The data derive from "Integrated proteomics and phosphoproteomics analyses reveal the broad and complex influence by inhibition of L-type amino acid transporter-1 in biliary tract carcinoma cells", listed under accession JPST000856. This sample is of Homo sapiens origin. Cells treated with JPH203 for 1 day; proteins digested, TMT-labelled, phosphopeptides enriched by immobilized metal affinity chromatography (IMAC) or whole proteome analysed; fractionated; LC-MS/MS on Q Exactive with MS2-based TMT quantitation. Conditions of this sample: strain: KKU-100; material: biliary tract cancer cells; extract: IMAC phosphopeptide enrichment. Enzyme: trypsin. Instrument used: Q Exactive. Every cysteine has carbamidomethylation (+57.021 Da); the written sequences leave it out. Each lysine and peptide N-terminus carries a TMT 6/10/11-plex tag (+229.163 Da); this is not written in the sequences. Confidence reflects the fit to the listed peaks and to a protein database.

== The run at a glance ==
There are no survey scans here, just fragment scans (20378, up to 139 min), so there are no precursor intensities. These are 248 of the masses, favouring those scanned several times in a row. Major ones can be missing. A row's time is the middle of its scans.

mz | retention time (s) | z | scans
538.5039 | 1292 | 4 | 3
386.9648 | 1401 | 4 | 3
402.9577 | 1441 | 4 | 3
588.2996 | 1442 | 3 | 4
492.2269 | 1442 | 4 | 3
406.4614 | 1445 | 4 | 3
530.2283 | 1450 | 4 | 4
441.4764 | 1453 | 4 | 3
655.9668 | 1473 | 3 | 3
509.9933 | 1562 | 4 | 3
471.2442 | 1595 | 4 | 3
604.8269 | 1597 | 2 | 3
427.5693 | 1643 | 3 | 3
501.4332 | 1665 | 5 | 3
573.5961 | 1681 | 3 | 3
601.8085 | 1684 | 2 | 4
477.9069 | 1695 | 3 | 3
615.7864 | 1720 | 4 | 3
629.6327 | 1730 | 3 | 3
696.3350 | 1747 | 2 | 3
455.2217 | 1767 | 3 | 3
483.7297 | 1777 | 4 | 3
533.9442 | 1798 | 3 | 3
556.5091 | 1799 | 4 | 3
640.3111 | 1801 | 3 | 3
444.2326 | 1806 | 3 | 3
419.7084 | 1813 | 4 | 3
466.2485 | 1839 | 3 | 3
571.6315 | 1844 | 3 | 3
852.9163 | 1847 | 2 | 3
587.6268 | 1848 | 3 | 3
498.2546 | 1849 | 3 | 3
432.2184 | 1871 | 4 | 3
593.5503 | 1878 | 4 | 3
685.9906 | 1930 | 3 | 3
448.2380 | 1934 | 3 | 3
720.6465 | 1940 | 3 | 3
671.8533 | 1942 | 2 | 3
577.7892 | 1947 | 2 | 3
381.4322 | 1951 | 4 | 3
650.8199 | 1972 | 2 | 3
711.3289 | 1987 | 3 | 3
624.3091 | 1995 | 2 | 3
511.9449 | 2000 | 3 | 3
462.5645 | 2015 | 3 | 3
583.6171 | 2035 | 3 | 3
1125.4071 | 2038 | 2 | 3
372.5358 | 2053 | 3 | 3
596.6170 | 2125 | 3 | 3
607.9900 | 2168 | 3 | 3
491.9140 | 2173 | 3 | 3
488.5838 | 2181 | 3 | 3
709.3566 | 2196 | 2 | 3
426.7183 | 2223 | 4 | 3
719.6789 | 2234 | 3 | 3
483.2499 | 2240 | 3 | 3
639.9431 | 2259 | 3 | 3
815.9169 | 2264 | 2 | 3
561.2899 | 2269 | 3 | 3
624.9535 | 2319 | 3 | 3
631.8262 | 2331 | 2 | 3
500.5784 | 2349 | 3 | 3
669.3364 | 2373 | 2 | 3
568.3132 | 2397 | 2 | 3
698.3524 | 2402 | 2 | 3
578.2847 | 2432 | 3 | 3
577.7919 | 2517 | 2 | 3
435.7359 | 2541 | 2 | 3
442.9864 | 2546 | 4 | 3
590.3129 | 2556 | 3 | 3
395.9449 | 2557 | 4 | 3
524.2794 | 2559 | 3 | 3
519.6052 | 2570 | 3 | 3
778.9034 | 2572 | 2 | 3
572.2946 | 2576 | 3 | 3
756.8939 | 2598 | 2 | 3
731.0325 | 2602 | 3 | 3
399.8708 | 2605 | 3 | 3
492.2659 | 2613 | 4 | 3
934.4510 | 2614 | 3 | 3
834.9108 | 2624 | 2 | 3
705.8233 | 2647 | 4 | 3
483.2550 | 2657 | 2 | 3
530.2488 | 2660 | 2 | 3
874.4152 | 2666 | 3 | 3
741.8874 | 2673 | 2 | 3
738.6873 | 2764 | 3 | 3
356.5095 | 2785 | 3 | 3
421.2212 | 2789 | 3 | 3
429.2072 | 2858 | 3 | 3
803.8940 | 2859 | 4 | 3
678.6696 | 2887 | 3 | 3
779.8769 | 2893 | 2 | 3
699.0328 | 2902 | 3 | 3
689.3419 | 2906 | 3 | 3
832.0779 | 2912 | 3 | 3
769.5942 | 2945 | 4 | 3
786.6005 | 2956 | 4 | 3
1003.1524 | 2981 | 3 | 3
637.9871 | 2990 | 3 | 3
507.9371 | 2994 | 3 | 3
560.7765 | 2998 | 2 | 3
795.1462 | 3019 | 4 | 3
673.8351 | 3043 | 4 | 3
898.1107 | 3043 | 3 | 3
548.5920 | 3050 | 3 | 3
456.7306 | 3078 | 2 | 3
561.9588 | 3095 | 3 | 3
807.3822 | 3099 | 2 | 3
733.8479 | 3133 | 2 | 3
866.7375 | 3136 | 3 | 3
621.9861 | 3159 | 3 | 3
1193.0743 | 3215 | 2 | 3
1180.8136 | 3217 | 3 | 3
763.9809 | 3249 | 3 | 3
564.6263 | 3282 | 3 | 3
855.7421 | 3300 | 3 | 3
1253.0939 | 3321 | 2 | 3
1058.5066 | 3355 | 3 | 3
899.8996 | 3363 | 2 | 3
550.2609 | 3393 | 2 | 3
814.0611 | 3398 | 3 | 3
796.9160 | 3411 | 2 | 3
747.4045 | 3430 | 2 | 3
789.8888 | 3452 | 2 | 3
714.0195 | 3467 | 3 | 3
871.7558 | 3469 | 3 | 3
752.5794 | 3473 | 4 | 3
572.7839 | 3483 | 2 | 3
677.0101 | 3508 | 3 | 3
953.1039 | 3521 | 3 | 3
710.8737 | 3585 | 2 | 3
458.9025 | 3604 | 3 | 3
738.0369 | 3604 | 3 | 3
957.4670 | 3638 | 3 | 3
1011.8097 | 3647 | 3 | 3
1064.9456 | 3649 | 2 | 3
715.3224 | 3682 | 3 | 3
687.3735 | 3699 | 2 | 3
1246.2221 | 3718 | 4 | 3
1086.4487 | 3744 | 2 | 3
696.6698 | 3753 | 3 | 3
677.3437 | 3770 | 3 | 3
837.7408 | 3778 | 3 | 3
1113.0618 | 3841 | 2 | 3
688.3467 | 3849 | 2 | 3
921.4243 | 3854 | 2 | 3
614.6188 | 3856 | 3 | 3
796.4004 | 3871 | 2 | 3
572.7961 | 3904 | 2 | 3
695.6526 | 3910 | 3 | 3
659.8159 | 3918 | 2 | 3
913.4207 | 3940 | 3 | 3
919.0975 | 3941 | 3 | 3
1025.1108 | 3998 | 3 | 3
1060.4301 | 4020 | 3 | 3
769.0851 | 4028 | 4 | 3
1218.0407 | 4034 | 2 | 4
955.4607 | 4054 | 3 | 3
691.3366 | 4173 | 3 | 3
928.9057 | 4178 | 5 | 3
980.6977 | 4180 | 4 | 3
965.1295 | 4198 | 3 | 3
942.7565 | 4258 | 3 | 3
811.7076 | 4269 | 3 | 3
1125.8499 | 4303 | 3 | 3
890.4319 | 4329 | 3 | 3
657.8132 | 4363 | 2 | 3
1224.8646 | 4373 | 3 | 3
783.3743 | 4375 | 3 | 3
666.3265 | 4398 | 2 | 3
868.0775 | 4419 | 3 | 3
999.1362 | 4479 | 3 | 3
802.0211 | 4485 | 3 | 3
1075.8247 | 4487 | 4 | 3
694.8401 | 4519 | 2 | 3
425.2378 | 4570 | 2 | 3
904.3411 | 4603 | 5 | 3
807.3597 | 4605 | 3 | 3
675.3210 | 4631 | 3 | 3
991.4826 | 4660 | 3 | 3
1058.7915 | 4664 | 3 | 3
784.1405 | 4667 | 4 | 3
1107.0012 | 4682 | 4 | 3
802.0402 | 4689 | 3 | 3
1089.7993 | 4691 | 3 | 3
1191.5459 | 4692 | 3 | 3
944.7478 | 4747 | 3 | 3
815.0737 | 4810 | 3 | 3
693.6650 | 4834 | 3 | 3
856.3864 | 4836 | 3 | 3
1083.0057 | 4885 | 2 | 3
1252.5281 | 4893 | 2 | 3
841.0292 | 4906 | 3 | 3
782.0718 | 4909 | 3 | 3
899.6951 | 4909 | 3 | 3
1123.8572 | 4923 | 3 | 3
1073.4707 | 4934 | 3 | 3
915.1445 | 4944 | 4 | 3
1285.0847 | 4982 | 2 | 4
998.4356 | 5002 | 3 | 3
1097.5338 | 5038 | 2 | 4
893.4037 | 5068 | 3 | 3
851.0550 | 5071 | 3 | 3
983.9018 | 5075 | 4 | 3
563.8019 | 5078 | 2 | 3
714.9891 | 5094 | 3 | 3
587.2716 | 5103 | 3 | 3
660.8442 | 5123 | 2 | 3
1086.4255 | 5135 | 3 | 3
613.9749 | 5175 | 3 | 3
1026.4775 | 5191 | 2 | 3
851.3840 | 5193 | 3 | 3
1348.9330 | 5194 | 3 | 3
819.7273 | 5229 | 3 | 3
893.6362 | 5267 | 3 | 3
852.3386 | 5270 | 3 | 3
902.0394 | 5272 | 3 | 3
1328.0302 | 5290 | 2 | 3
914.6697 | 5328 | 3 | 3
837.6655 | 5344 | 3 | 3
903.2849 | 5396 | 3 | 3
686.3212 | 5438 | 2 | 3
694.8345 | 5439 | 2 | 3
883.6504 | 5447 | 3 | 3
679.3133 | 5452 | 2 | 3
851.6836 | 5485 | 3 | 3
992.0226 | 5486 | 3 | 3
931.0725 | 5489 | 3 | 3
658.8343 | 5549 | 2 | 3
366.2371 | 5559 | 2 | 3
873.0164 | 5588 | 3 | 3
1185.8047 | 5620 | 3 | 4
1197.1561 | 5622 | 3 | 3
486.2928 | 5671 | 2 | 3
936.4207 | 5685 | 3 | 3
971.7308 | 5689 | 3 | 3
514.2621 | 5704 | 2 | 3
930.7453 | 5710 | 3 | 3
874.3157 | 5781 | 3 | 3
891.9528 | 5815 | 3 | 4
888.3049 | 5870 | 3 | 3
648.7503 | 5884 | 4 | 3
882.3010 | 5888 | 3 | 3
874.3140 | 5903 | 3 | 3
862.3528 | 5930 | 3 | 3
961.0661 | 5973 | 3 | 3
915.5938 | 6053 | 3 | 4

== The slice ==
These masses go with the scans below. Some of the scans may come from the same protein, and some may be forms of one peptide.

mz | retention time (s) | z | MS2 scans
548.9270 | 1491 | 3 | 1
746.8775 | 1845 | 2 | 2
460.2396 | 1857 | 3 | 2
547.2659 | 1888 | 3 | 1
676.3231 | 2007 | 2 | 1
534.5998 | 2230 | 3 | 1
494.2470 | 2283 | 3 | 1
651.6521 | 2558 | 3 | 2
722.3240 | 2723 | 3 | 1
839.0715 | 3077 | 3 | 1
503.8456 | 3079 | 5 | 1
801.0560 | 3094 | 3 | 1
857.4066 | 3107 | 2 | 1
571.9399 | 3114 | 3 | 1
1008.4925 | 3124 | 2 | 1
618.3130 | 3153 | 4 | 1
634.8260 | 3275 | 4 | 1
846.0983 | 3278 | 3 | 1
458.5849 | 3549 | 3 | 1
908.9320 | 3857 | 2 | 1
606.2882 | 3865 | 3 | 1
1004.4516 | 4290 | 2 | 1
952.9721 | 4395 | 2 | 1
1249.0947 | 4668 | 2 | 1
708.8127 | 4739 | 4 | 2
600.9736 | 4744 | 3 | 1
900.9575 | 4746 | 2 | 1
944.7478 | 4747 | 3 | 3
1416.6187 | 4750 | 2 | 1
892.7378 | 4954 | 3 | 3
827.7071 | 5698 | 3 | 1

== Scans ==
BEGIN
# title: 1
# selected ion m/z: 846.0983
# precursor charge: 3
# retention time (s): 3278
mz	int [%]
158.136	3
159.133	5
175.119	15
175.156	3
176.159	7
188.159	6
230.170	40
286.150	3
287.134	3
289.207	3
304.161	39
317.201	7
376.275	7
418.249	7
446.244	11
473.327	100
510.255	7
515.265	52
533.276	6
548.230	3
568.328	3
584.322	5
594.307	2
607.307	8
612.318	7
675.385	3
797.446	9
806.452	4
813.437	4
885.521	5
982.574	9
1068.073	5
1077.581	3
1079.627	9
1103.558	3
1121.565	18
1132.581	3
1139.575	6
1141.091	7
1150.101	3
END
Peptide: EKTES(+79.97)ELKFEEDER (prob. 35%) / EKT(+79.97)ESELKFEEDER (prob. 20%)
Identified fragments (best match): y1 (175.119); intact tag (230.170); y2-H2O (286.150); y2-NH3 (287.134); y2 (304.161); y4 (548.230); parent-H3PO4(3+) (813.437); b12-H3PO4(2+) (1068.073); b13-H3PO4(2+) (1132.581)

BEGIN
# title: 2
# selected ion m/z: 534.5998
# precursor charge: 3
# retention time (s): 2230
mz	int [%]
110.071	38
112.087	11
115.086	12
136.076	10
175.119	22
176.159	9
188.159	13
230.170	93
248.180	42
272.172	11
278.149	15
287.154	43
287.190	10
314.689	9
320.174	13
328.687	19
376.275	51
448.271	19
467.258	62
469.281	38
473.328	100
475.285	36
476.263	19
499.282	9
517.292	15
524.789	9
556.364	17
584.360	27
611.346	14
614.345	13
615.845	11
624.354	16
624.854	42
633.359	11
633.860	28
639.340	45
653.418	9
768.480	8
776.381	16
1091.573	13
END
Peptide: GSGS(+79.97)RPPT(+79.97)PK (prob. 50%) / GS(+79.97)GSRPPT(+79.97)PK (prob. 45%)
Identified fragments (best match): immonium R-NH3 (112.087); intact tag (230.170); b1 (287.190); b5-H3PO4(2+) (328.687); y1 (376.275); y2 (473.328); y3-H3PO4 (556.364); y4-H3PO4 (653.418)

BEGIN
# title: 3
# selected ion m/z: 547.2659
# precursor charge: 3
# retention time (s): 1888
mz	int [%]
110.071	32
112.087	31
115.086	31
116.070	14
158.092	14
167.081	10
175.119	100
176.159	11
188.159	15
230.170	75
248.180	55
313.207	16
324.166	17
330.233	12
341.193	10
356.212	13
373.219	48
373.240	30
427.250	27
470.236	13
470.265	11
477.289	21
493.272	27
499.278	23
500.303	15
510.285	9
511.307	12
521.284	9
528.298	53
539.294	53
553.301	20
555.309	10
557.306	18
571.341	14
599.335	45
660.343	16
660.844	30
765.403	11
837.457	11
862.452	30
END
Peptide: M(+15.99)NTAPSRPS(+79.97)PTR (prob. 65%) / M(+15.99)NTAPS(+79.97)RPSPTR (prob. 15%) / M(+15.99)NT(+79.97)APSRPSPTR (prob. 10%)
Identified fragments (best match): immonium R-NH3 (112.087); y1-NH3 (158.092); y1 (175.119); intact tag (230.170); internal PSR (341.193); y3 (373.219); b2-CH4SO (427.250); b3-CH4SO (528.298); y5-H3PO4 (539.294); b4-CH4SO (599.335)

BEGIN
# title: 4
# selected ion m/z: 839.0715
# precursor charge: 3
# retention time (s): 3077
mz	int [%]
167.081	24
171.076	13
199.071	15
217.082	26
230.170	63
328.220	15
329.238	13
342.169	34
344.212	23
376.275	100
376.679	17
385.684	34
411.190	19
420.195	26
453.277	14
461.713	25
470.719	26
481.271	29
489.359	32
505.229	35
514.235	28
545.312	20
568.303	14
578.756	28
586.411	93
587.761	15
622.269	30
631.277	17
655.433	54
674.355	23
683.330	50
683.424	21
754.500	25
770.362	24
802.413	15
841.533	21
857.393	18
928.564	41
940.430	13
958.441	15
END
Peptide: NHSDSSTSESEVSSVS(+79.97)PLK (prob. 99%)
Identified fragments: internal SE-H2O (199.071); internal SE (217.082); intact tag (230.170); y4-H3PO4(2+) (328.220); b4(2+) (342.169); b1 (344.212); y1 (376.275); b5-H2O(2+) (376.679); b5(2+) (385.684); b6-H2O(2+) (420.195); a2 (453.277); b7-H2O(2+) (470.719); b2 (481.271); y2 (489.359); b8-H2O(2+) (514.235); b3 (568.303); b9-H2O(2+) (578.756); y3 (586.411); b9(2+) (587.761); b10-H2O(2+) (622.269); b10(2+) (631.277); y4-H3PO4 (655.433); b4 (683.330); y5-H3PO4 (754.500); b5 (770.362); y6-H3PO4 (841.533); b6 (857.393); y7-H3PO4 (928.564); b7-H2O (940.430); b7 (958.441)

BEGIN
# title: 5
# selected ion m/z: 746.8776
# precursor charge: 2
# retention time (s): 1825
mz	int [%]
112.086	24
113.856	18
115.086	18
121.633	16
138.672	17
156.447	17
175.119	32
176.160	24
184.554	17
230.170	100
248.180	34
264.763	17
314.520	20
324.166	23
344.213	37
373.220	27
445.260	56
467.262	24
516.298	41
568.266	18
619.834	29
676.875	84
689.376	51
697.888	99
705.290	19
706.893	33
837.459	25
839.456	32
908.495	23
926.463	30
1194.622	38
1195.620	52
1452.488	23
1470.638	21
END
Peptide: NTAPSRPS(+79.97)PTR (prob. 95%)
Identified fragments: immonium R-NH3 (112.086); y1 (175.119); intact tag (230.170); b1 (344.213); y3 (373.220); b2 (445.260); b3 (516.298); parent-H3PO4(2+) (697.888); b6-NH3 (839.456)

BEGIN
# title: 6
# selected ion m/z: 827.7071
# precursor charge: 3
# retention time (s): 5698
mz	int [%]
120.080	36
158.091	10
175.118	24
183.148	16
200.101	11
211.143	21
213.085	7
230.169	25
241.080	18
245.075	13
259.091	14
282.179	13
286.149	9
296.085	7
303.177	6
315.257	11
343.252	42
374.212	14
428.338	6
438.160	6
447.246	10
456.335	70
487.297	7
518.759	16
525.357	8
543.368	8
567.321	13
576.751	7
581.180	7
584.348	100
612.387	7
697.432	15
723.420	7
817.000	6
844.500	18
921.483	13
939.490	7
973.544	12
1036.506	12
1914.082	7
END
Peptide: LLSS(+79.97)ES(+79.97)EDEEEFIPLAQR (prob. 95%)
Identified fragments: immonium F (120.080); y1-NH3 (158.091); y1 (175.118); internal IP-CO (183.148); internal AQ (200.101); internal IP (211.143); intact tag (230.169); internal EE-H2O (241.080); internal ED (245.075); internal EE (259.091); internal PLA (282.179); y2-NH3 (286.149); y2 (303.177); a1 (315.257); b1 (343.252); y3 (374.212); a2 (428.338); b2 (456.335); y4 (487.297); b3-H2O (525.357); b3 (543.368); y5-NH3 (567.321); y5 (584.348); b4-H3PO4 (612.387); y6 (697.432); y7 (844.500); y8 (973.544)

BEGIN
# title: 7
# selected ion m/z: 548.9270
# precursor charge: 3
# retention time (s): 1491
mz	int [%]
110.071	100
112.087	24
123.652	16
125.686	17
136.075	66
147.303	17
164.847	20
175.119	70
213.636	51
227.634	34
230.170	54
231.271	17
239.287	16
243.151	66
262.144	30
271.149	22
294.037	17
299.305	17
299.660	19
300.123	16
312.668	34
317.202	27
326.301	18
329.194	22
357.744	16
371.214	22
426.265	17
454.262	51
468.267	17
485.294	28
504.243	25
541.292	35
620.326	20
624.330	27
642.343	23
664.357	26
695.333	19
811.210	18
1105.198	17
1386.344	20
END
Peptide: SHSTYSST(+79.97)PGRR (prob. 70%) / SHSTYS(+79.97)STPGRR (prob. 10%) / SHSTYSS(+79.97)TPGRR (prob. 10%)
Identified fragments (best match): immonium H (110.071); immonium R-NH3 (112.087); immonium Y (136.075); y1 (175.119); b2(2+) (227.634); intact tag (230.170); y4(2+) (243.151); b3-H2O(2+) (262.144); b3(2+) (271.149); b4-H2O(2+) (312.668); b1 (317.202); y3-NH3 (371.214); a2 (426.265); b2 (454.262); y4-NH3 (468.267); y4 (485.294); b3 (541.292); b4-H2O (624.330); b4 (642.343)

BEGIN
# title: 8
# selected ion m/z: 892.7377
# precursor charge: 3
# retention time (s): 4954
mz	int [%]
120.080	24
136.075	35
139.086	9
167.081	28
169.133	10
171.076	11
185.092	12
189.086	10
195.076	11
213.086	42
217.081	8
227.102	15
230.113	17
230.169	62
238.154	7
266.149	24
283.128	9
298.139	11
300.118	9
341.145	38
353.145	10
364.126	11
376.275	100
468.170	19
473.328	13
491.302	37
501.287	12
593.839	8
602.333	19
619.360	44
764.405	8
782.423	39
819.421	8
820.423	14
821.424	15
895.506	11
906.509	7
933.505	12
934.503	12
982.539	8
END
Peptide: none found

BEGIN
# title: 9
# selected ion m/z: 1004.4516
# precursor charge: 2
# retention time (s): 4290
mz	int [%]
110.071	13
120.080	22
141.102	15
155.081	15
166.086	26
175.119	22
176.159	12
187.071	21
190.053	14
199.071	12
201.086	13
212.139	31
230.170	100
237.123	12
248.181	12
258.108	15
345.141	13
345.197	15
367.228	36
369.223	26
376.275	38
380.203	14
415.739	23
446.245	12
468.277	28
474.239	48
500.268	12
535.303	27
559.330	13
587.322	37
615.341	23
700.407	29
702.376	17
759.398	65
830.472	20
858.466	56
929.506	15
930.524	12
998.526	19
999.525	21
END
Peptide: HTFSGVAS(+79.97)VESSSGEAF (prob. 30%) / HTFSGVASVES(+79.97)SSGEAF (prob. 25%) / HTFSGVASVESS(+79.97)SGEAF (prob. 20%) / HTFSGVASVESSS(+79.97)GEAF (prob. 20%)
Identified fragments (best match): immonium H (110.071); immonium F (120.080); y1 (166.086); intact tag (230.170); y2 (237.123); internal GEA (258.108); internal SGEA (345.141); b1 (367.228); b2 (468.277); b3 (615.341); b4 (702.376); b5 (759.398); a6 (830.472); b6 (858.466); b7 (929.506); b8-H3PO4 (998.526); b8-H3PO4 13C (999.525)

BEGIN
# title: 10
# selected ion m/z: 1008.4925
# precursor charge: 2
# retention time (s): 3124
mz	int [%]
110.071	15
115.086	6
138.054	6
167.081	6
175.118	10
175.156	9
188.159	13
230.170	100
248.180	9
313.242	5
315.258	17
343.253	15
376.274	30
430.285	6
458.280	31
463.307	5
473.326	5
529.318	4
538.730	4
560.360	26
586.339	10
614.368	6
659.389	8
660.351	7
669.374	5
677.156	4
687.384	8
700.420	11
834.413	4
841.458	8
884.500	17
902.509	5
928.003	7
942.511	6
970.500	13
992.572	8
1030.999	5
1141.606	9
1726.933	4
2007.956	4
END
Peptide: IDAGTM(+15.99)AEPSAS(+79.97)PSK (prob. 90%) / IDAGTM(+15.99)AEPS(+79.97)ASPSK (prob. 5%)
Identified fragments (best match): intact tag (230.170); a1 (315.258); b1 (343.253); y1 (376.274); a2 (430.285); b2 (458.280); y2 (463.307); b3 (529.318); y3 (560.360); b4 (586.339); a5 (659.389); b5-H2O (669.374); b5 (687.384); y5-H3PO4 (700.420); b6 (834.413); b7-CH4SO (841.458); y7-H3PO4 (884.500); b8-CH4SO (970.500)

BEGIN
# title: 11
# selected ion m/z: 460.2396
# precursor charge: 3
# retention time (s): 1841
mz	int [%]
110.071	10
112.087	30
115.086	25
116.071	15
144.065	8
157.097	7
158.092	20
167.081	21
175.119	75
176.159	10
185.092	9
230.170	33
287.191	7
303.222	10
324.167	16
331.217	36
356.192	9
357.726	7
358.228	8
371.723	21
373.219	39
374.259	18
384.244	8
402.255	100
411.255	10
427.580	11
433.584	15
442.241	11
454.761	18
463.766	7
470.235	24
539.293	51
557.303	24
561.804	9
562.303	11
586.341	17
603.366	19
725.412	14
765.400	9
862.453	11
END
Against scan 5, this peptide measures about 114.04 Da lighter. The peaks in common include scan 5's y1 and y3. Moved by the same mass: scan 5's b2 to 331.217 (b1 here), b3 to 402.255 (b2 here).
Peptide: TAPSRPS(+79.97)PTR (prob. 99%)
Identified fragments: immonium R-NH3 (112.087); internal PS-CO (157.097); y1-NH3 (158.092); internal PS-H2O (167.081); y1 (175.119); internal PS (185.092); intact tag (230.170); a1 (303.222); b1 (331.217); y3-NH3 (356.192); b5(2+) (371.723); y3 (373.219); a2 (374.259); b2-H2O (384.244); b2 (402.255); parent-H3PO4(3+) (427.580); y4-H3PO4 (442.241); b7-H3PO4(2+) (454.761); y5-H3PO4 (539.293); b4 (586.341); b5-NH3 (725.412)

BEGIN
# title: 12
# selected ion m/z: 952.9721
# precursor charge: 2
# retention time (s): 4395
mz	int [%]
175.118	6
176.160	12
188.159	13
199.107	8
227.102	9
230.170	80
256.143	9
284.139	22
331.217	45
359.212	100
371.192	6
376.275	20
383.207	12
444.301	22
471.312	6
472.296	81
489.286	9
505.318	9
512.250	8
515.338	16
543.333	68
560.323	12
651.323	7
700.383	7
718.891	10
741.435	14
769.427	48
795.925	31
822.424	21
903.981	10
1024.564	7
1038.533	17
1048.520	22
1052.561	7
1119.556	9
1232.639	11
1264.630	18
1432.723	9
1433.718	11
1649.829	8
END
Peptide: ELAPEPWVERAT(+79.97)PT (prob. 98%)
Identified fragments: y2-H2O (199.107); internal PE (227.102); intact tag (230.170); internal PW-CO (256.143); internal PW (284.139); a1 (331.217); b1 (359.212); y4-H3PO4 (371.192); internal PWV (383.207); a2 (444.301); b2 (472.296); internal EPWV (512.250); a3 (515.338); b3 (543.333); b10(2+) (718.891); a5 (741.435); b5 (769.427); b12-H3PO4(2+) (795.925); parent-H3PO4(2+) (903.981); a7 (1024.564); y9-H3PO4 (1038.533); b7 (1052.561); y11-H3PO4 (1264.630)

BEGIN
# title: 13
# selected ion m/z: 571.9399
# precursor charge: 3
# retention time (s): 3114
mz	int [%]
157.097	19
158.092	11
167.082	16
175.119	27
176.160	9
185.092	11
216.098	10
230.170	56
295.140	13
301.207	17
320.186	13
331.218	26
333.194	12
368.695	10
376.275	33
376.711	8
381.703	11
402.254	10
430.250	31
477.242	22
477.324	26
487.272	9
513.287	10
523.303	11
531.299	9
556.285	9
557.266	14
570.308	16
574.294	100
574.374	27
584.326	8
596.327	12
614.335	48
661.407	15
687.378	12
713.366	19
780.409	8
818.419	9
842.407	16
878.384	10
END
Peptide: AETT(+79.97)PSMIPSQSR (prob. 95%)
Identified fragments: internal PS-CO (157.097); y1-NH3 (158.092); internal PS-H2O (167.082); y1 (175.119); internal PS (185.092); internal SQ (216.098); intact tag (230.170); b1 (301.207); a2 (402.254); b2 (430.250); y4 (477.242); b3-H2O (513.287); b3 (531.299); y5-H2O (556.285); y5-NH3 (557.266); y5 (574.294); b4-H3PO4 (614.335); y6 (687.378); y7 (818.419); b6-H2O (878.384)

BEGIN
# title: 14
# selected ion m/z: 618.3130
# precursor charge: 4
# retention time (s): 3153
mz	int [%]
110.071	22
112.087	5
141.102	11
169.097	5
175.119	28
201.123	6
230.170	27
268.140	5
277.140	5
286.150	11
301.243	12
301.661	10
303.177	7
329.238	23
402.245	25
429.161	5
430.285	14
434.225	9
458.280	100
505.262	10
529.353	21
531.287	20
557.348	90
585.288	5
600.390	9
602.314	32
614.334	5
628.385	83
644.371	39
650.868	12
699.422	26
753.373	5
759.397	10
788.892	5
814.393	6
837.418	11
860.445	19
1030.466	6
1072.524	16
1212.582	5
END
Peptide: VEVAAPAHRGT(+79.97)PDTDLEVQR (prob. 99%)
Identified fragments: immonium H (110.071); immonium R-NH3 (112.087); internal AP-CO (141.102); internal AP (169.097); y1 (175.119); intact tag (230.170); y2-NH3 (286.150); a1 (301.243); y2 (303.177); b1 (329.238); y3 (402.245); internal PDTD (429.161); a2 (430.285); b2 (458.280); a3 (529.353); y4 (531.287); b3 (557.348); a4 (600.390); b4 (628.385); y5 (644.371); b11-H3PO4(2+) (650.868); b5 (699.422); y13-H3PO4(2+) (753.373); y6 (759.397); y14-H3PO4(2+) (788.892); y15-H3PO4(2+) (837.418); y7 (860.445); y9 (1072.524); y11-H3PO4 (1212.582)

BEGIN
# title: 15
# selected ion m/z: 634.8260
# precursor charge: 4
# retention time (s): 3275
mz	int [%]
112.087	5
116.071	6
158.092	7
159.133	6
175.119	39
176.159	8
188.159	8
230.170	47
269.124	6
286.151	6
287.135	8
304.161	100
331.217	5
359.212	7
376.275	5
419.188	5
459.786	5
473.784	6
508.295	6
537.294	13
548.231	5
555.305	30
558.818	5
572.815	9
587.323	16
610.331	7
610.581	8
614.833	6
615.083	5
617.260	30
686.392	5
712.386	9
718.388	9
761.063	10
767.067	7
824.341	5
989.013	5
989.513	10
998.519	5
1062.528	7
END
Peptide: EKTES(+79.97)ELKFEEDER (prob. 90%) / EKT(+79.97)ESELKFEEDER (prob. 10%)
Identified fragments (best match): immonium R-NH3 (112.087); y1-NH3 (158.092); y1 (175.119); intact tag (230.170); y2-H2O (286.151); y2-NH3 (287.135); y2 (304.161); a1 (331.217); b1 (359.212); y3 (419.188); b4(2+) (473.784); b5-H3PO4(2+) (508.295); y4 (548.231); b6-H3PO4(2+) (572.815); parent-H3PO4(4+) (610.331); parent-H3PO4(4+) 13C (610.581); y6 (824.341)

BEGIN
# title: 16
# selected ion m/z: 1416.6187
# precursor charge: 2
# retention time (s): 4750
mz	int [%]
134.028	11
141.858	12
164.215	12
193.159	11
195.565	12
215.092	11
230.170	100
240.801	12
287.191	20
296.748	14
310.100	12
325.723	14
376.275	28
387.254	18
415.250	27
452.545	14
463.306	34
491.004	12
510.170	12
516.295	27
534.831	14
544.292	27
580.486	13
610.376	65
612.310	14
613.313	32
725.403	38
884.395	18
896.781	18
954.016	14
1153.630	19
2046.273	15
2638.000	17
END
Peptide: GQES(+79.97)SS(+79.97)DQEQVDVESIDFSK (prob. 45%) / GQES(+79.97)S(+79.97)SDQEQVDVESIDFSK (prob. 30%) / GQESS(+79.97)S(+79.97)DQEQVDVESIDFSK (prob. 10%)
Identified fragments (best match): intact tag (230.170); b1 (287.191); y1 (376.275); a2 (387.254); b2 (415.250); y2 (463.306); a3 (516.295); b3 (544.292); y3 (610.376); b4-H3PO4 (613.313); y4 (725.403); y8 (1153.630)

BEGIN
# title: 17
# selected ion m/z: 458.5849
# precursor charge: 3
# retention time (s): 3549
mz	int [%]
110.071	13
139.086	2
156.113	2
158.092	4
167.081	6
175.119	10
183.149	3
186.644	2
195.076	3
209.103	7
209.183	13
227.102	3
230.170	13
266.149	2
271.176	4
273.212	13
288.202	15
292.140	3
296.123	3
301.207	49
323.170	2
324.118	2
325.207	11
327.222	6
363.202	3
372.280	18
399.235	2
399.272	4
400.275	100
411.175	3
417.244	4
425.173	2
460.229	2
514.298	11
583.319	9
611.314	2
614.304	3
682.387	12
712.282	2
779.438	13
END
Peptide: AVPPVS(+79.97)PELR (prob. 99%)
Identified fragments: y1-NH3 (158.092); y1 (175.119); internal PE (227.102); intact tag (230.170); y2-NH3 (271.176); a1 (273.212); y2 (288.202); b1 (301.207); a2 (372.280); y3-H2O (399.235); b2 (400.275); y3 (417.244); y4 (514.298); y5-H3PO4 (583.319); y6-H3PO4 (682.387); y7-H3PO4 (779.438)

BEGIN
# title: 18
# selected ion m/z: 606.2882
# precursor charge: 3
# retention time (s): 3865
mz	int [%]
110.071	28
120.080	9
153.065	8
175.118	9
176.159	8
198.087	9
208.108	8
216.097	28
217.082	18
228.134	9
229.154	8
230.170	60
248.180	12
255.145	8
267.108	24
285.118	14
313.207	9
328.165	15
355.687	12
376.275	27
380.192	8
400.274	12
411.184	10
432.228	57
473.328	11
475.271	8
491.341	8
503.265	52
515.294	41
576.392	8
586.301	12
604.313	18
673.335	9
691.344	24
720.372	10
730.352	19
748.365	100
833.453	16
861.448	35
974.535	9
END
Peptide: SDATSGILNS(+79.97)TNIQS (prob. 60%) / SDATSGILNST(+79.97)NIQS (prob. 35%)
Identified fragments (best match): y2-H2O (216.097); y2-NH3 (217.082); internal LN (228.134); intact tag (230.170); b2 (432.228); a3 (475.271); b3 (503.265); b4-H2O (586.301); b4 (604.313); b5-H2O (673.335); b5 (691.344); a6 (720.372); b6-H2O (730.352); b6 (748.365); a7 (833.453); b7 (861.448); b8 (974.535)

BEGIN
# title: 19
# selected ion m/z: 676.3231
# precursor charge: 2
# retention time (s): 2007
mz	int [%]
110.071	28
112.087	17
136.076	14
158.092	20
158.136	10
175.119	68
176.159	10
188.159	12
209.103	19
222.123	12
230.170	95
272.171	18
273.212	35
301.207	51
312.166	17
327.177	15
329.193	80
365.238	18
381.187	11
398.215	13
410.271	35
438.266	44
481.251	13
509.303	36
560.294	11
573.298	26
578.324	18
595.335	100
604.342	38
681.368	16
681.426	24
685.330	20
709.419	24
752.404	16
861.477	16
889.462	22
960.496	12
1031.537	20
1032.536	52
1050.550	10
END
Peptide: AHASLM(+15.99)S(+79.97)PGR (prob. 98%)
Identified fragments: immonium H (110.071); immonium R-NH3 (112.087); y1-NH3 (158.092); y1 (175.119); internal HA (209.103); intact tag (230.170); a1 (273.212); b1 (301.207); y3-NH3 (312.166); y3 (329.193); y4-H3PO4 (398.215); a2 (410.271); b2 (438.266); b3 (509.303); b4-H2O (578.324); a5 (681.426); b5 (709.419)

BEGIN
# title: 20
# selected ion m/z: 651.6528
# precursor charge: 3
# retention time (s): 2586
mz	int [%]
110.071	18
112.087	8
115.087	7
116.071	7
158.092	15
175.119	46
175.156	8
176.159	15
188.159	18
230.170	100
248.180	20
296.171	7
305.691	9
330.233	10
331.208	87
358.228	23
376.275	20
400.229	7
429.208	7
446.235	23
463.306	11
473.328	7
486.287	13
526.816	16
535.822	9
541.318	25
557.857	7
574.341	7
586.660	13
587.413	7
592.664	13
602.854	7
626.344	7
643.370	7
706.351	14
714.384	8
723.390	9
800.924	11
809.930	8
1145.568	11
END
Peptide: QQASKS(+79.97)PY(+79.97)NGVR (prob. 50%) / QQAS(+79.97)KSPY(+79.97)NGVR (prob. 25%) / QQAS(+79.97)KS(+79.97)PYNGVR (prob. 10%)
Identified fragments (best match): immonium R-NH3 (112.087); y1-NH3 (158.092); y1 (175.119); intact tag (230.170); a1 (330.233); y3 (331.208); b1 (358.228); b2 (486.287); b6-H3PO4(2+) (535.822); b4-H2O (626.344)

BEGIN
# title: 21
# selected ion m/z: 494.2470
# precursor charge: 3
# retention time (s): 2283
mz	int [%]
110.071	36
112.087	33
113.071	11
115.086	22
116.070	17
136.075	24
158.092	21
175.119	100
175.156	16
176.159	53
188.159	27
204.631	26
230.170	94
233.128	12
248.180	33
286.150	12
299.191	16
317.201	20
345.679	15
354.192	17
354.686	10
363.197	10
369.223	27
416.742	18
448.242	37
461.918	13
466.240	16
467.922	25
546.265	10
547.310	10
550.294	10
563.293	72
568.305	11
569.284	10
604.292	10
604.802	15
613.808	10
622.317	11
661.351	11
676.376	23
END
Peptide: S(+79.97)HDRLPYQR (prob. 99%)
Identified fragments: immonium H (110.071); immonium R-NH3 (112.087); immonium Y (136.075); y1-NH3 (158.092); y1 (175.119); intact tag (230.170); y2-NH3 (286.150); b4-H3PO4(2+) (354.192); y6(2+) (416.742); y3 (466.240); y4-NH3 (546.265); y4 (563.293); y5 (676.376)

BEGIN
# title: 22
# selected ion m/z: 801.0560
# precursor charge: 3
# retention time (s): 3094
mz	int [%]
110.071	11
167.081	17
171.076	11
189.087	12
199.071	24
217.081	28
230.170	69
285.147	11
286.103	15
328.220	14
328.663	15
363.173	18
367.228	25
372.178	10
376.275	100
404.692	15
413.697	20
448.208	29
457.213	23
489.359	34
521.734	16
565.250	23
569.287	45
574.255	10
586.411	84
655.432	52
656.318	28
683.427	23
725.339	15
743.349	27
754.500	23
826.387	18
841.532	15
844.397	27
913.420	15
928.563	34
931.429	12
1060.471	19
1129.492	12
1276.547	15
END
Relative to scan 4, the neutral mass is about 114.05 Da lighter. Shared peaks include scan 4's y1, y2 and y3. Moved by the same mass, divided by the ion's charge: that scan's b2 to 367.228 (b1 here), b4 to 569.287 (b3 here), b4(2+) to 285.147 (b3(2+) here), b5 to 656.318 (b4 here), b5(2+) to 328.663 (b4(2+) here).
Peptide: HSDSSTSESEVSSVS(+79.97)PLK (prob. 99%)
Identified fragments: immonium H (110.071); internal ST-H2O (171.076); internal ST (189.087); internal SE-H2O (199.071); internal SE (217.081); intact tag (230.170); b3(2+) (285.147); y4-H3PO4(2+) (328.220); b4(2+) (328.663); b5-H2O(2+) (363.173); b1 (367.228); b5(2+) (372.178); y1 (376.275); b6-H2O(2+) (413.697); b7-H2O(2+) (457.213); y2 (489.359); b8-H2O(2+) (521.734); b9-H2O(2+) (565.250); b3 (569.287); b9(2+) (574.255); y3 (586.411); y4-H3PO4 (655.432); b4 (656.318); b5-H2O (725.339); b5 (743.349); y5-H3PO4 (754.500); b6-H2O (826.387); y6-H3PO4 (841.532); b6 (844.397); b7-H2O (913.420); y7-H3PO4 (928.563); b7 (931.429); b8 (1060.471); b9-H2O (1129.492); b10 (1276.547)

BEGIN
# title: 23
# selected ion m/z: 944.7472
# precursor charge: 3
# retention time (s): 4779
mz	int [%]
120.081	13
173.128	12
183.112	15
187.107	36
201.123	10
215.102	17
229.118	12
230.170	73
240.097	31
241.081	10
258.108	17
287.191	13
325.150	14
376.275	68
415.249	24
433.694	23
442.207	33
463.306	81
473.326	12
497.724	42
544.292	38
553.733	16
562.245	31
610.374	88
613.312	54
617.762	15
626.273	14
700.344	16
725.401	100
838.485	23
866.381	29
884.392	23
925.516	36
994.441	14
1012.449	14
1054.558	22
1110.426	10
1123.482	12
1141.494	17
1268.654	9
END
Peptide: GQES(+79.97)SS(+79.97)DQEQVDVESIDFSK (prob. 65%) / GQESS(+79.97)S(+79.97)DQEQVDVESIDFSK (prob. 30%)
Identified fragments (best match): immonium F (120.081); internal SI-CO (173.128); internal SI-H2O (183.112); internal VD-CO (187.107); internal SI (201.123); internal VD (215.102); internal VE (229.118); intact tag (230.170); internal QE-H2O (240.097); internal QE (258.108); b1 (287.191); y1 (376.275); b2 (415.249); y2 (463.306); b3 (544.292); y3 (610.374); b4-H3PO4 (613.312); b5-H3PO4 (700.344); y4 (725.401); y5 (838.485); y6 (925.516); y7 (1054.558); b8-H3PO4 (1110.426); y9 (1268.654)

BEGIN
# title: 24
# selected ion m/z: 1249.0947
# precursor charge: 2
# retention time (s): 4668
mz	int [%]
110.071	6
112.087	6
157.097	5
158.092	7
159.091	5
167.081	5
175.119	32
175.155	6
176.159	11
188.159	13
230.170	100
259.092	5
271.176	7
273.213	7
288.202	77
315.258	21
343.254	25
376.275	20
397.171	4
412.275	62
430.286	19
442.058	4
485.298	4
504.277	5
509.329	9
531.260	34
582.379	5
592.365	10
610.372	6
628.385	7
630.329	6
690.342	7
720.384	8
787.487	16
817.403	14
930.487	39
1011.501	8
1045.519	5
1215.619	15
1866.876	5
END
Peptide: LS(+79.97)PTPSM(+15.99)QDGLDLPSETDLR (prob. 50%) / LSPTPS(+79.97)M(+15.99)QDGLDLPSETDLR (prob. 40%) / LSPT(+79.97)PSM(+15.99)QDGLDLPSETDLR (prob. 5%)
Identified fragments (best match): immonium R-NH3 (112.087); y1-NH3 (158.092); y1 (175.119); intact tag (230.170); y2-NH3 (271.176); y2 (288.202); a1 (315.258); b1 (343.254); b2-H3PO4 (412.275); y4 (504.277); b3-H3PO4 (509.329); b4-H3PO4 (610.372); b4-H2O (690.342); y7 (817.403); y8 (930.487); y9 (1045.519); y11 (1215.619)

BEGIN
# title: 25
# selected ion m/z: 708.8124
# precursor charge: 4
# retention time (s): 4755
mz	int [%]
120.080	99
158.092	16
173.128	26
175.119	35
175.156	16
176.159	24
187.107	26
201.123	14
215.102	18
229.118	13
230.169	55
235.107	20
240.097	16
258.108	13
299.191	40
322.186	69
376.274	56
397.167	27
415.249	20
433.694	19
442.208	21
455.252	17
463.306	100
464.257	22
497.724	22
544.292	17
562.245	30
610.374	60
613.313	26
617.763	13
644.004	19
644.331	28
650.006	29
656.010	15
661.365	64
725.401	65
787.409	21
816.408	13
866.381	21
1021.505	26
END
Peptide: GQES(+79.97)S(+79.97)SDQEQVDVESIDFSK (prob. 30%) / GQES(+79.97)SS(+79.97)DQEQVDVESIDFSK (prob. 30%) / GQES(+79.97)SSDQEQVDVES(+79.97)IDFSK (prob. 10%) / GQESS(+79.97)S(+79.97)DQEQVDVESIDFSK (prob. 10%)
Identified fragments (best match): immonium F (120.080); intact tag (230.169); y1 (376.274); b2 (415.249); y2 (463.306); b3 (544.292); y3 (610.374); b4-H3PO4 (613.313); y4 (725.401)

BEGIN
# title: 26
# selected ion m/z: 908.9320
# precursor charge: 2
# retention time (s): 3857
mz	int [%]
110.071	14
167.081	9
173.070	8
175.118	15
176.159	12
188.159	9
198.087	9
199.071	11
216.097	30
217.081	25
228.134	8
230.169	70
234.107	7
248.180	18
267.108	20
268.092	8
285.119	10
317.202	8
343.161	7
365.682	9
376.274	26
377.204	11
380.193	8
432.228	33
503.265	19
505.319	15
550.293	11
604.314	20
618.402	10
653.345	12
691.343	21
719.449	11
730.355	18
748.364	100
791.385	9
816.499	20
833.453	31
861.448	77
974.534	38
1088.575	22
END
Peptide: SDATSGILNST(+79.97)NIQS (prob. 50%) / SDATSGILNS(+79.97)TNIQS (prob. 50%)
Identified fragments (best match): y2-H2O (216.097); y2-NH3 (217.081); internal LN (228.134); intact tag (230.169); y2 (234.107); b1 (317.202); b2 (432.228); b3 (503.265); b4 (604.314); b5 (691.343); b6-H2O (730.355); b6 (748.364); a7 (833.453); b7 (861.448); b8 (974.534); b9 (1088.575)

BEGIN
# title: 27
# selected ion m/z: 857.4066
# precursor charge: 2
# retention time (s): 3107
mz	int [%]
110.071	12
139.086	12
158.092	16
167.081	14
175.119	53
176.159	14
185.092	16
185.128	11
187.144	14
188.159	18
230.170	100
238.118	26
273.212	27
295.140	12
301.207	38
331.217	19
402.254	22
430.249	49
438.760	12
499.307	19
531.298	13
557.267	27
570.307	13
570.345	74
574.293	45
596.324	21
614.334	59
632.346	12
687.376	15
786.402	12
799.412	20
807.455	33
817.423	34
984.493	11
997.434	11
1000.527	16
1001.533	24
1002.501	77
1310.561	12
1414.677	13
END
Same neutral mass as scan 13, at another charge and at about the same time. The peaks in common include scan 13's b1, b2, b3, y1, y5 and y6.
Peptide: AETT(+79.97)PSMIPSQSR (prob. 95%)
Identified fragments: y1-NH3 (158.092); internal PS-H2O (167.081); y1 (175.119); internal PS (185.092); intact tag (230.170); a1 (273.212); b1 (301.207); a2 (402.254); b2 (430.249); b3 (531.298); y5-NH3 (557.267); y5 (574.293); b4-H3PO4 (614.334); y6 (687.376); y9-H2O (984.493); y9 (1002.501)

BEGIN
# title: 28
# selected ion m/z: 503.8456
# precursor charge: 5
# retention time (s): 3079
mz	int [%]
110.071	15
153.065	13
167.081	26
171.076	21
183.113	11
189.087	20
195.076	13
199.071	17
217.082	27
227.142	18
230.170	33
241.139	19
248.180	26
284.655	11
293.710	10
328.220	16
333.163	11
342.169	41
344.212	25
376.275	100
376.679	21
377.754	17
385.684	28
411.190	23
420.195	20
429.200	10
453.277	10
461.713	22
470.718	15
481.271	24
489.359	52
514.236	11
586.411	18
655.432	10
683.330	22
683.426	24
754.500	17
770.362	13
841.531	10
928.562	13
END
Same neutral mass as scan 4, at another charge and at about the same time. Shared peaks include scan 4's b2, b4, b4(2+), b5, b5(2+), y1, y2 and y3.
Peptide: NHSDSSTSESEVSSVS(+79.97)PLK (prob. 99%)
Identified fragments: immonium H (110.071); internal ST-H2O (171.076); internal ST (189.087); internal SE-H2O (199.071); internal SE (217.082); intact tag (230.170); b2(2+) (241.139); b3(2+) (284.655); y3(2+) (293.710); y4-H3PO4(2+) (328.220); b4-H2O(2+) (333.163); b4(2+) (342.169); b1 (344.212); y1 (376.275); b5-H2O(2+) (376.679); y5-H3PO4(2+) (377.754); b5(2+) (385.684); b6-H2O(2+) (420.195); b6(2+) (429.200); a2 (453.277); b7-H2O(2+) (470.718); b2 (481.271); y2 (489.359); b8-H2O(2+) (514.236); y3 (586.411); y4-H3PO4 (655.432); b4 (683.330); y5-H3PO4 (754.500); b5 (770.362); y6-H3PO4 (841.531); y7-H3PO4 (928.562)

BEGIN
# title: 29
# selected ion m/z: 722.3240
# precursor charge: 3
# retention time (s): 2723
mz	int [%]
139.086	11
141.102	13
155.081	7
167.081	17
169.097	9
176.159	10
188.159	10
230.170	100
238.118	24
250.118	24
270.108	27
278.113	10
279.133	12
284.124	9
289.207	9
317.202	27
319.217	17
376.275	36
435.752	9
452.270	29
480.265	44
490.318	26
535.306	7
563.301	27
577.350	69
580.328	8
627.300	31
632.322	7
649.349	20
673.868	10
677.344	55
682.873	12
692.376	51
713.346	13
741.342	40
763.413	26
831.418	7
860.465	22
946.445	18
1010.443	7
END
Peptide: SYM(+15.99)NPGDQS(+79.97)PADSNK (prob. 99%)
Identified fragments: internal PA-CO (141.102); internal PG (155.081); internal PA (169.097); intact tag (230.170); internal PGD (270.108); internal PAD (284.124); a1 (289.207); b1 (317.202); y1 (376.275); a2 (452.270); b2 (480.265); y2 (490.318); b3-CH4SO (563.301); y3 (577.350); b3 (627.300); b4-CH4SO (677.344); y4 (692.376); a4 (713.346); b4 (741.342); y5 (763.413); b6-CH4SO (831.418); y6 (860.465); b7-CH4SO (946.445); b7 (1010.443)

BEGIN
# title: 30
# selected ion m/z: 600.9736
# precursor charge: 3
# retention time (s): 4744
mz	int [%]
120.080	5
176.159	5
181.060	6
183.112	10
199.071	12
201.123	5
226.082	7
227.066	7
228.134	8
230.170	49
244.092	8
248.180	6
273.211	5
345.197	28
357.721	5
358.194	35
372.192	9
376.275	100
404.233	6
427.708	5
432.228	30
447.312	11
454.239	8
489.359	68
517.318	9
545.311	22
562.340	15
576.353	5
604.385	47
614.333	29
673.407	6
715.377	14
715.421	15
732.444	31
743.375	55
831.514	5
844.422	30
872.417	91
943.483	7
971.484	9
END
Peptide: DSLS(+79.97)EEVQDLK (prob. 99%)
Identified fragments: internal SL-H2O (183.112); internal SL (201.123); internal VQ (228.134); intact tag (230.170); internal QD (244.092); b1 (345.197); y4-H2O(2+) (357.721); y1 (376.275); a2 (404.233); b2 (432.228); y2 (489.359); a3 (517.318); b3 (545.311); y3 (604.385); b4-H3PO4 (614.333); y4-NH3 (715.421); y4 (732.444); b5-H3PO4 (743.375); y5 (831.514); b6-H3PO4 (872.417); b7-H3PO4 (971.484)

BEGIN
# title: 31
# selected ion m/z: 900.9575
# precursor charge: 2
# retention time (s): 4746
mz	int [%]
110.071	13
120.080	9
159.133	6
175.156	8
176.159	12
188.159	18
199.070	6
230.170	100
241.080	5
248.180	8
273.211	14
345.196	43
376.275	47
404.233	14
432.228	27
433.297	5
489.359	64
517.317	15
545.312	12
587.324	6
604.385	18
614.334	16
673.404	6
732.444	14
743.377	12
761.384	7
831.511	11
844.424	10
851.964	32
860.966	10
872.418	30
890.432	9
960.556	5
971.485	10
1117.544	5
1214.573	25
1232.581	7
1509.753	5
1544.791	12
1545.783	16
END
Same neutral mass as scan 30, at another charge and at about the same time. Shared peaks include scan 30's b1, b2, b3, y1, y2, y3, y4 and y5.
Peptide: DSLS(+79.97)EEVQDLK (prob. 99%)
Identified fragments: intact tag (230.170); b1 (345.196); y1 (376.275); a2 (404.233); b2 (432.228); y2 (489.359); a3 (517.317); b3 (545.312); y3 (604.385); b4-H3PO4 (614.334); y4 (732.444); b5-H3PO4 (743.377); y5 (831.511); parent-H3PO4(2+) (851.964); b6-H3PO4 (872.418); y6 (960.556); b7-H3PO4 (971.485); b9-H3PO4 (1214.573)

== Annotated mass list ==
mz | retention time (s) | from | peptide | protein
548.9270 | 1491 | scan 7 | SHSTYSST(+79.97)PGRR (site uncertain) | BPTF
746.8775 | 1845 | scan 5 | NTAPSRPS(+79.97)PTR | NCOA5
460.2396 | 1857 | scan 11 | TAPSRPS(+79.97)PTR | NCOA5
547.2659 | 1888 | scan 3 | M(+15.99)NTAPSRPS(+79.97)PTR (site uncertain) | NCOA5
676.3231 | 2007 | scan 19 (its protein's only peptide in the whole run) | AHASLM(+15.99)S(+79.97)PGR | NPAT (rests on one peptide)
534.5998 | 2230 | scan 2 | GSGS(+79.97)RPPT(+79.97)PK (site uncertain) | VRK3
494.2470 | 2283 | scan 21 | S(+79.97)HDRLPYQR | CLK3
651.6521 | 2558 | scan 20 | QQASKS(+79.97)PY(+79.97)NGVR (site uncertain) | CCNL1
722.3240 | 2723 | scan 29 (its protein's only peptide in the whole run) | SYM(+15.99)NPGDQS(+79.97)PADSNK | TFAP2C (rests on one peptide)
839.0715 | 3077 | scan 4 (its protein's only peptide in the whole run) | NHSDSSTSESEVSSVS(+79.97)PLK | PPP4R2 (rests on one peptide)
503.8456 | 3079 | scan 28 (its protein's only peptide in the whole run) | NHSDSSTSESEVSSVS(+79.97)PLK | PPP4R2 (rests on one peptide)
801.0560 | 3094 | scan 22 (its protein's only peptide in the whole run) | HSDSSTSESEVSSVS(+79.97)PLK | PPP4R2 (rests on one peptide)
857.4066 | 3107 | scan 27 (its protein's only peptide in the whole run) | AETT(+79.97)PSMIPSQSR | CLMP (rests on one peptide)
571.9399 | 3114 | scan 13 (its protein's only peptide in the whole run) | AETT(+79.97)PSMIPSQSR | CLMP (rests on one peptide)
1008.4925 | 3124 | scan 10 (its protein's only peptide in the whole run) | IDAGTM(+15.99)AEPSAS(+79.97)PSK (site uncertain) | C9orf40 (rests on one peptide)
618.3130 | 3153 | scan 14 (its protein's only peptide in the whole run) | VEVAAPAHRGT(+79.97)PDTDLEVQR | ATXN1L (rests on one peptide)
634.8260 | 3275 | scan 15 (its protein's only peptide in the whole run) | EKTES(+79.97)ELKFEEDER (site uncertain) | MACF1 (rests on one peptide)
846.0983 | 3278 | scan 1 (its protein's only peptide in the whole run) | EKTES(+79.97)ELKFEEDER (only a guess) | MACF1, if the peptide is right (rests on one peptide)
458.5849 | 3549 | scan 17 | AVPPVS(+79.97)PELR | CHAMP1
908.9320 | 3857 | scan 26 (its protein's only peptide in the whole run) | SDATSGILNST(+79.97)NIQS (site uncertain) | PRC1 (rests on one peptide)
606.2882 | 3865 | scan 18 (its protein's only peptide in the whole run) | SDATSGILNS(+79.97)TNIQS (site uncertain) | PRC1 (rests on one peptide)
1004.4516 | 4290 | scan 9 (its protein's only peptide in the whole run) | HTFSGVAS(+79.97)VESSSGEAF (site uncertain) | AHSG of Bos taurus, a contaminant (rests on one peptide)
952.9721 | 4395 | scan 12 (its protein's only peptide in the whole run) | ELAPEPWVERAT(+79.97)PT | HGH1 (rests on one peptide)
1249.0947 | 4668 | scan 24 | LS(+79.97)PTPSM(+15.99)QDGLDLPSETDLR (site uncertain) | CCNL1
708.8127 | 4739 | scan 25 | GQES(+79.97)S(+79.97)SDQEQVDVESIDFSK (only a guess) | CHAMP1, if the peptide is right
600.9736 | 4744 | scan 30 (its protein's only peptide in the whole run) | DSLS(+79.97)EEVQDLK | GOLGB1 (rests on one peptide)
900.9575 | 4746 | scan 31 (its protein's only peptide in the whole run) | DSLS(+79.97)EEVQDLK | GOLGB1 (rests on one peptide)
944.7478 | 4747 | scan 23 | GQES(+79.97)SS(+79.97)DQEQVDVESIDFSK (site uncertain) | CHAMP1
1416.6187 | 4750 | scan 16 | GQES(+79.97)SS(+79.97)DQEQVDVESIDFSK (site uncertain) | CHAMP1
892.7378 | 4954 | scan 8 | unknown | -
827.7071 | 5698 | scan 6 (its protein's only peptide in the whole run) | LLSS(+79.97)ES(+79.97)EDEEEFIPLAQR | EME1 (rests on one peptide)

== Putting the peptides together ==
- Scans 3, 5 and 11: 3 peptides of Nuclear receptor coactivator 5 (NCOA5, Q9HCD5). These scans cover residues 1-12 of its 579 residues.
- Scans 4, 22 and 28: 2 peptides of Serine/threonine-protein phosphatase 4 regulatory subunit 2 (PPP4R2, Q9NY27). These scans cover residues 211-229 of its 417 residues.
- Scans 16, 17 and 23: 2 peptides of Chromosome alignment-maintaining phosphoprotein 1 (CHAMP1, Q96JM3). These scans cover residues 411-420 and 648-667 of its 812 residues. Scan 25 may belong here too.
- Scans 20 and 24: 2 peptides of Cyclin-L1 (CCNL1, Q9UK58). These scans cover residues 64-83 and 369-380 of its 526 residues.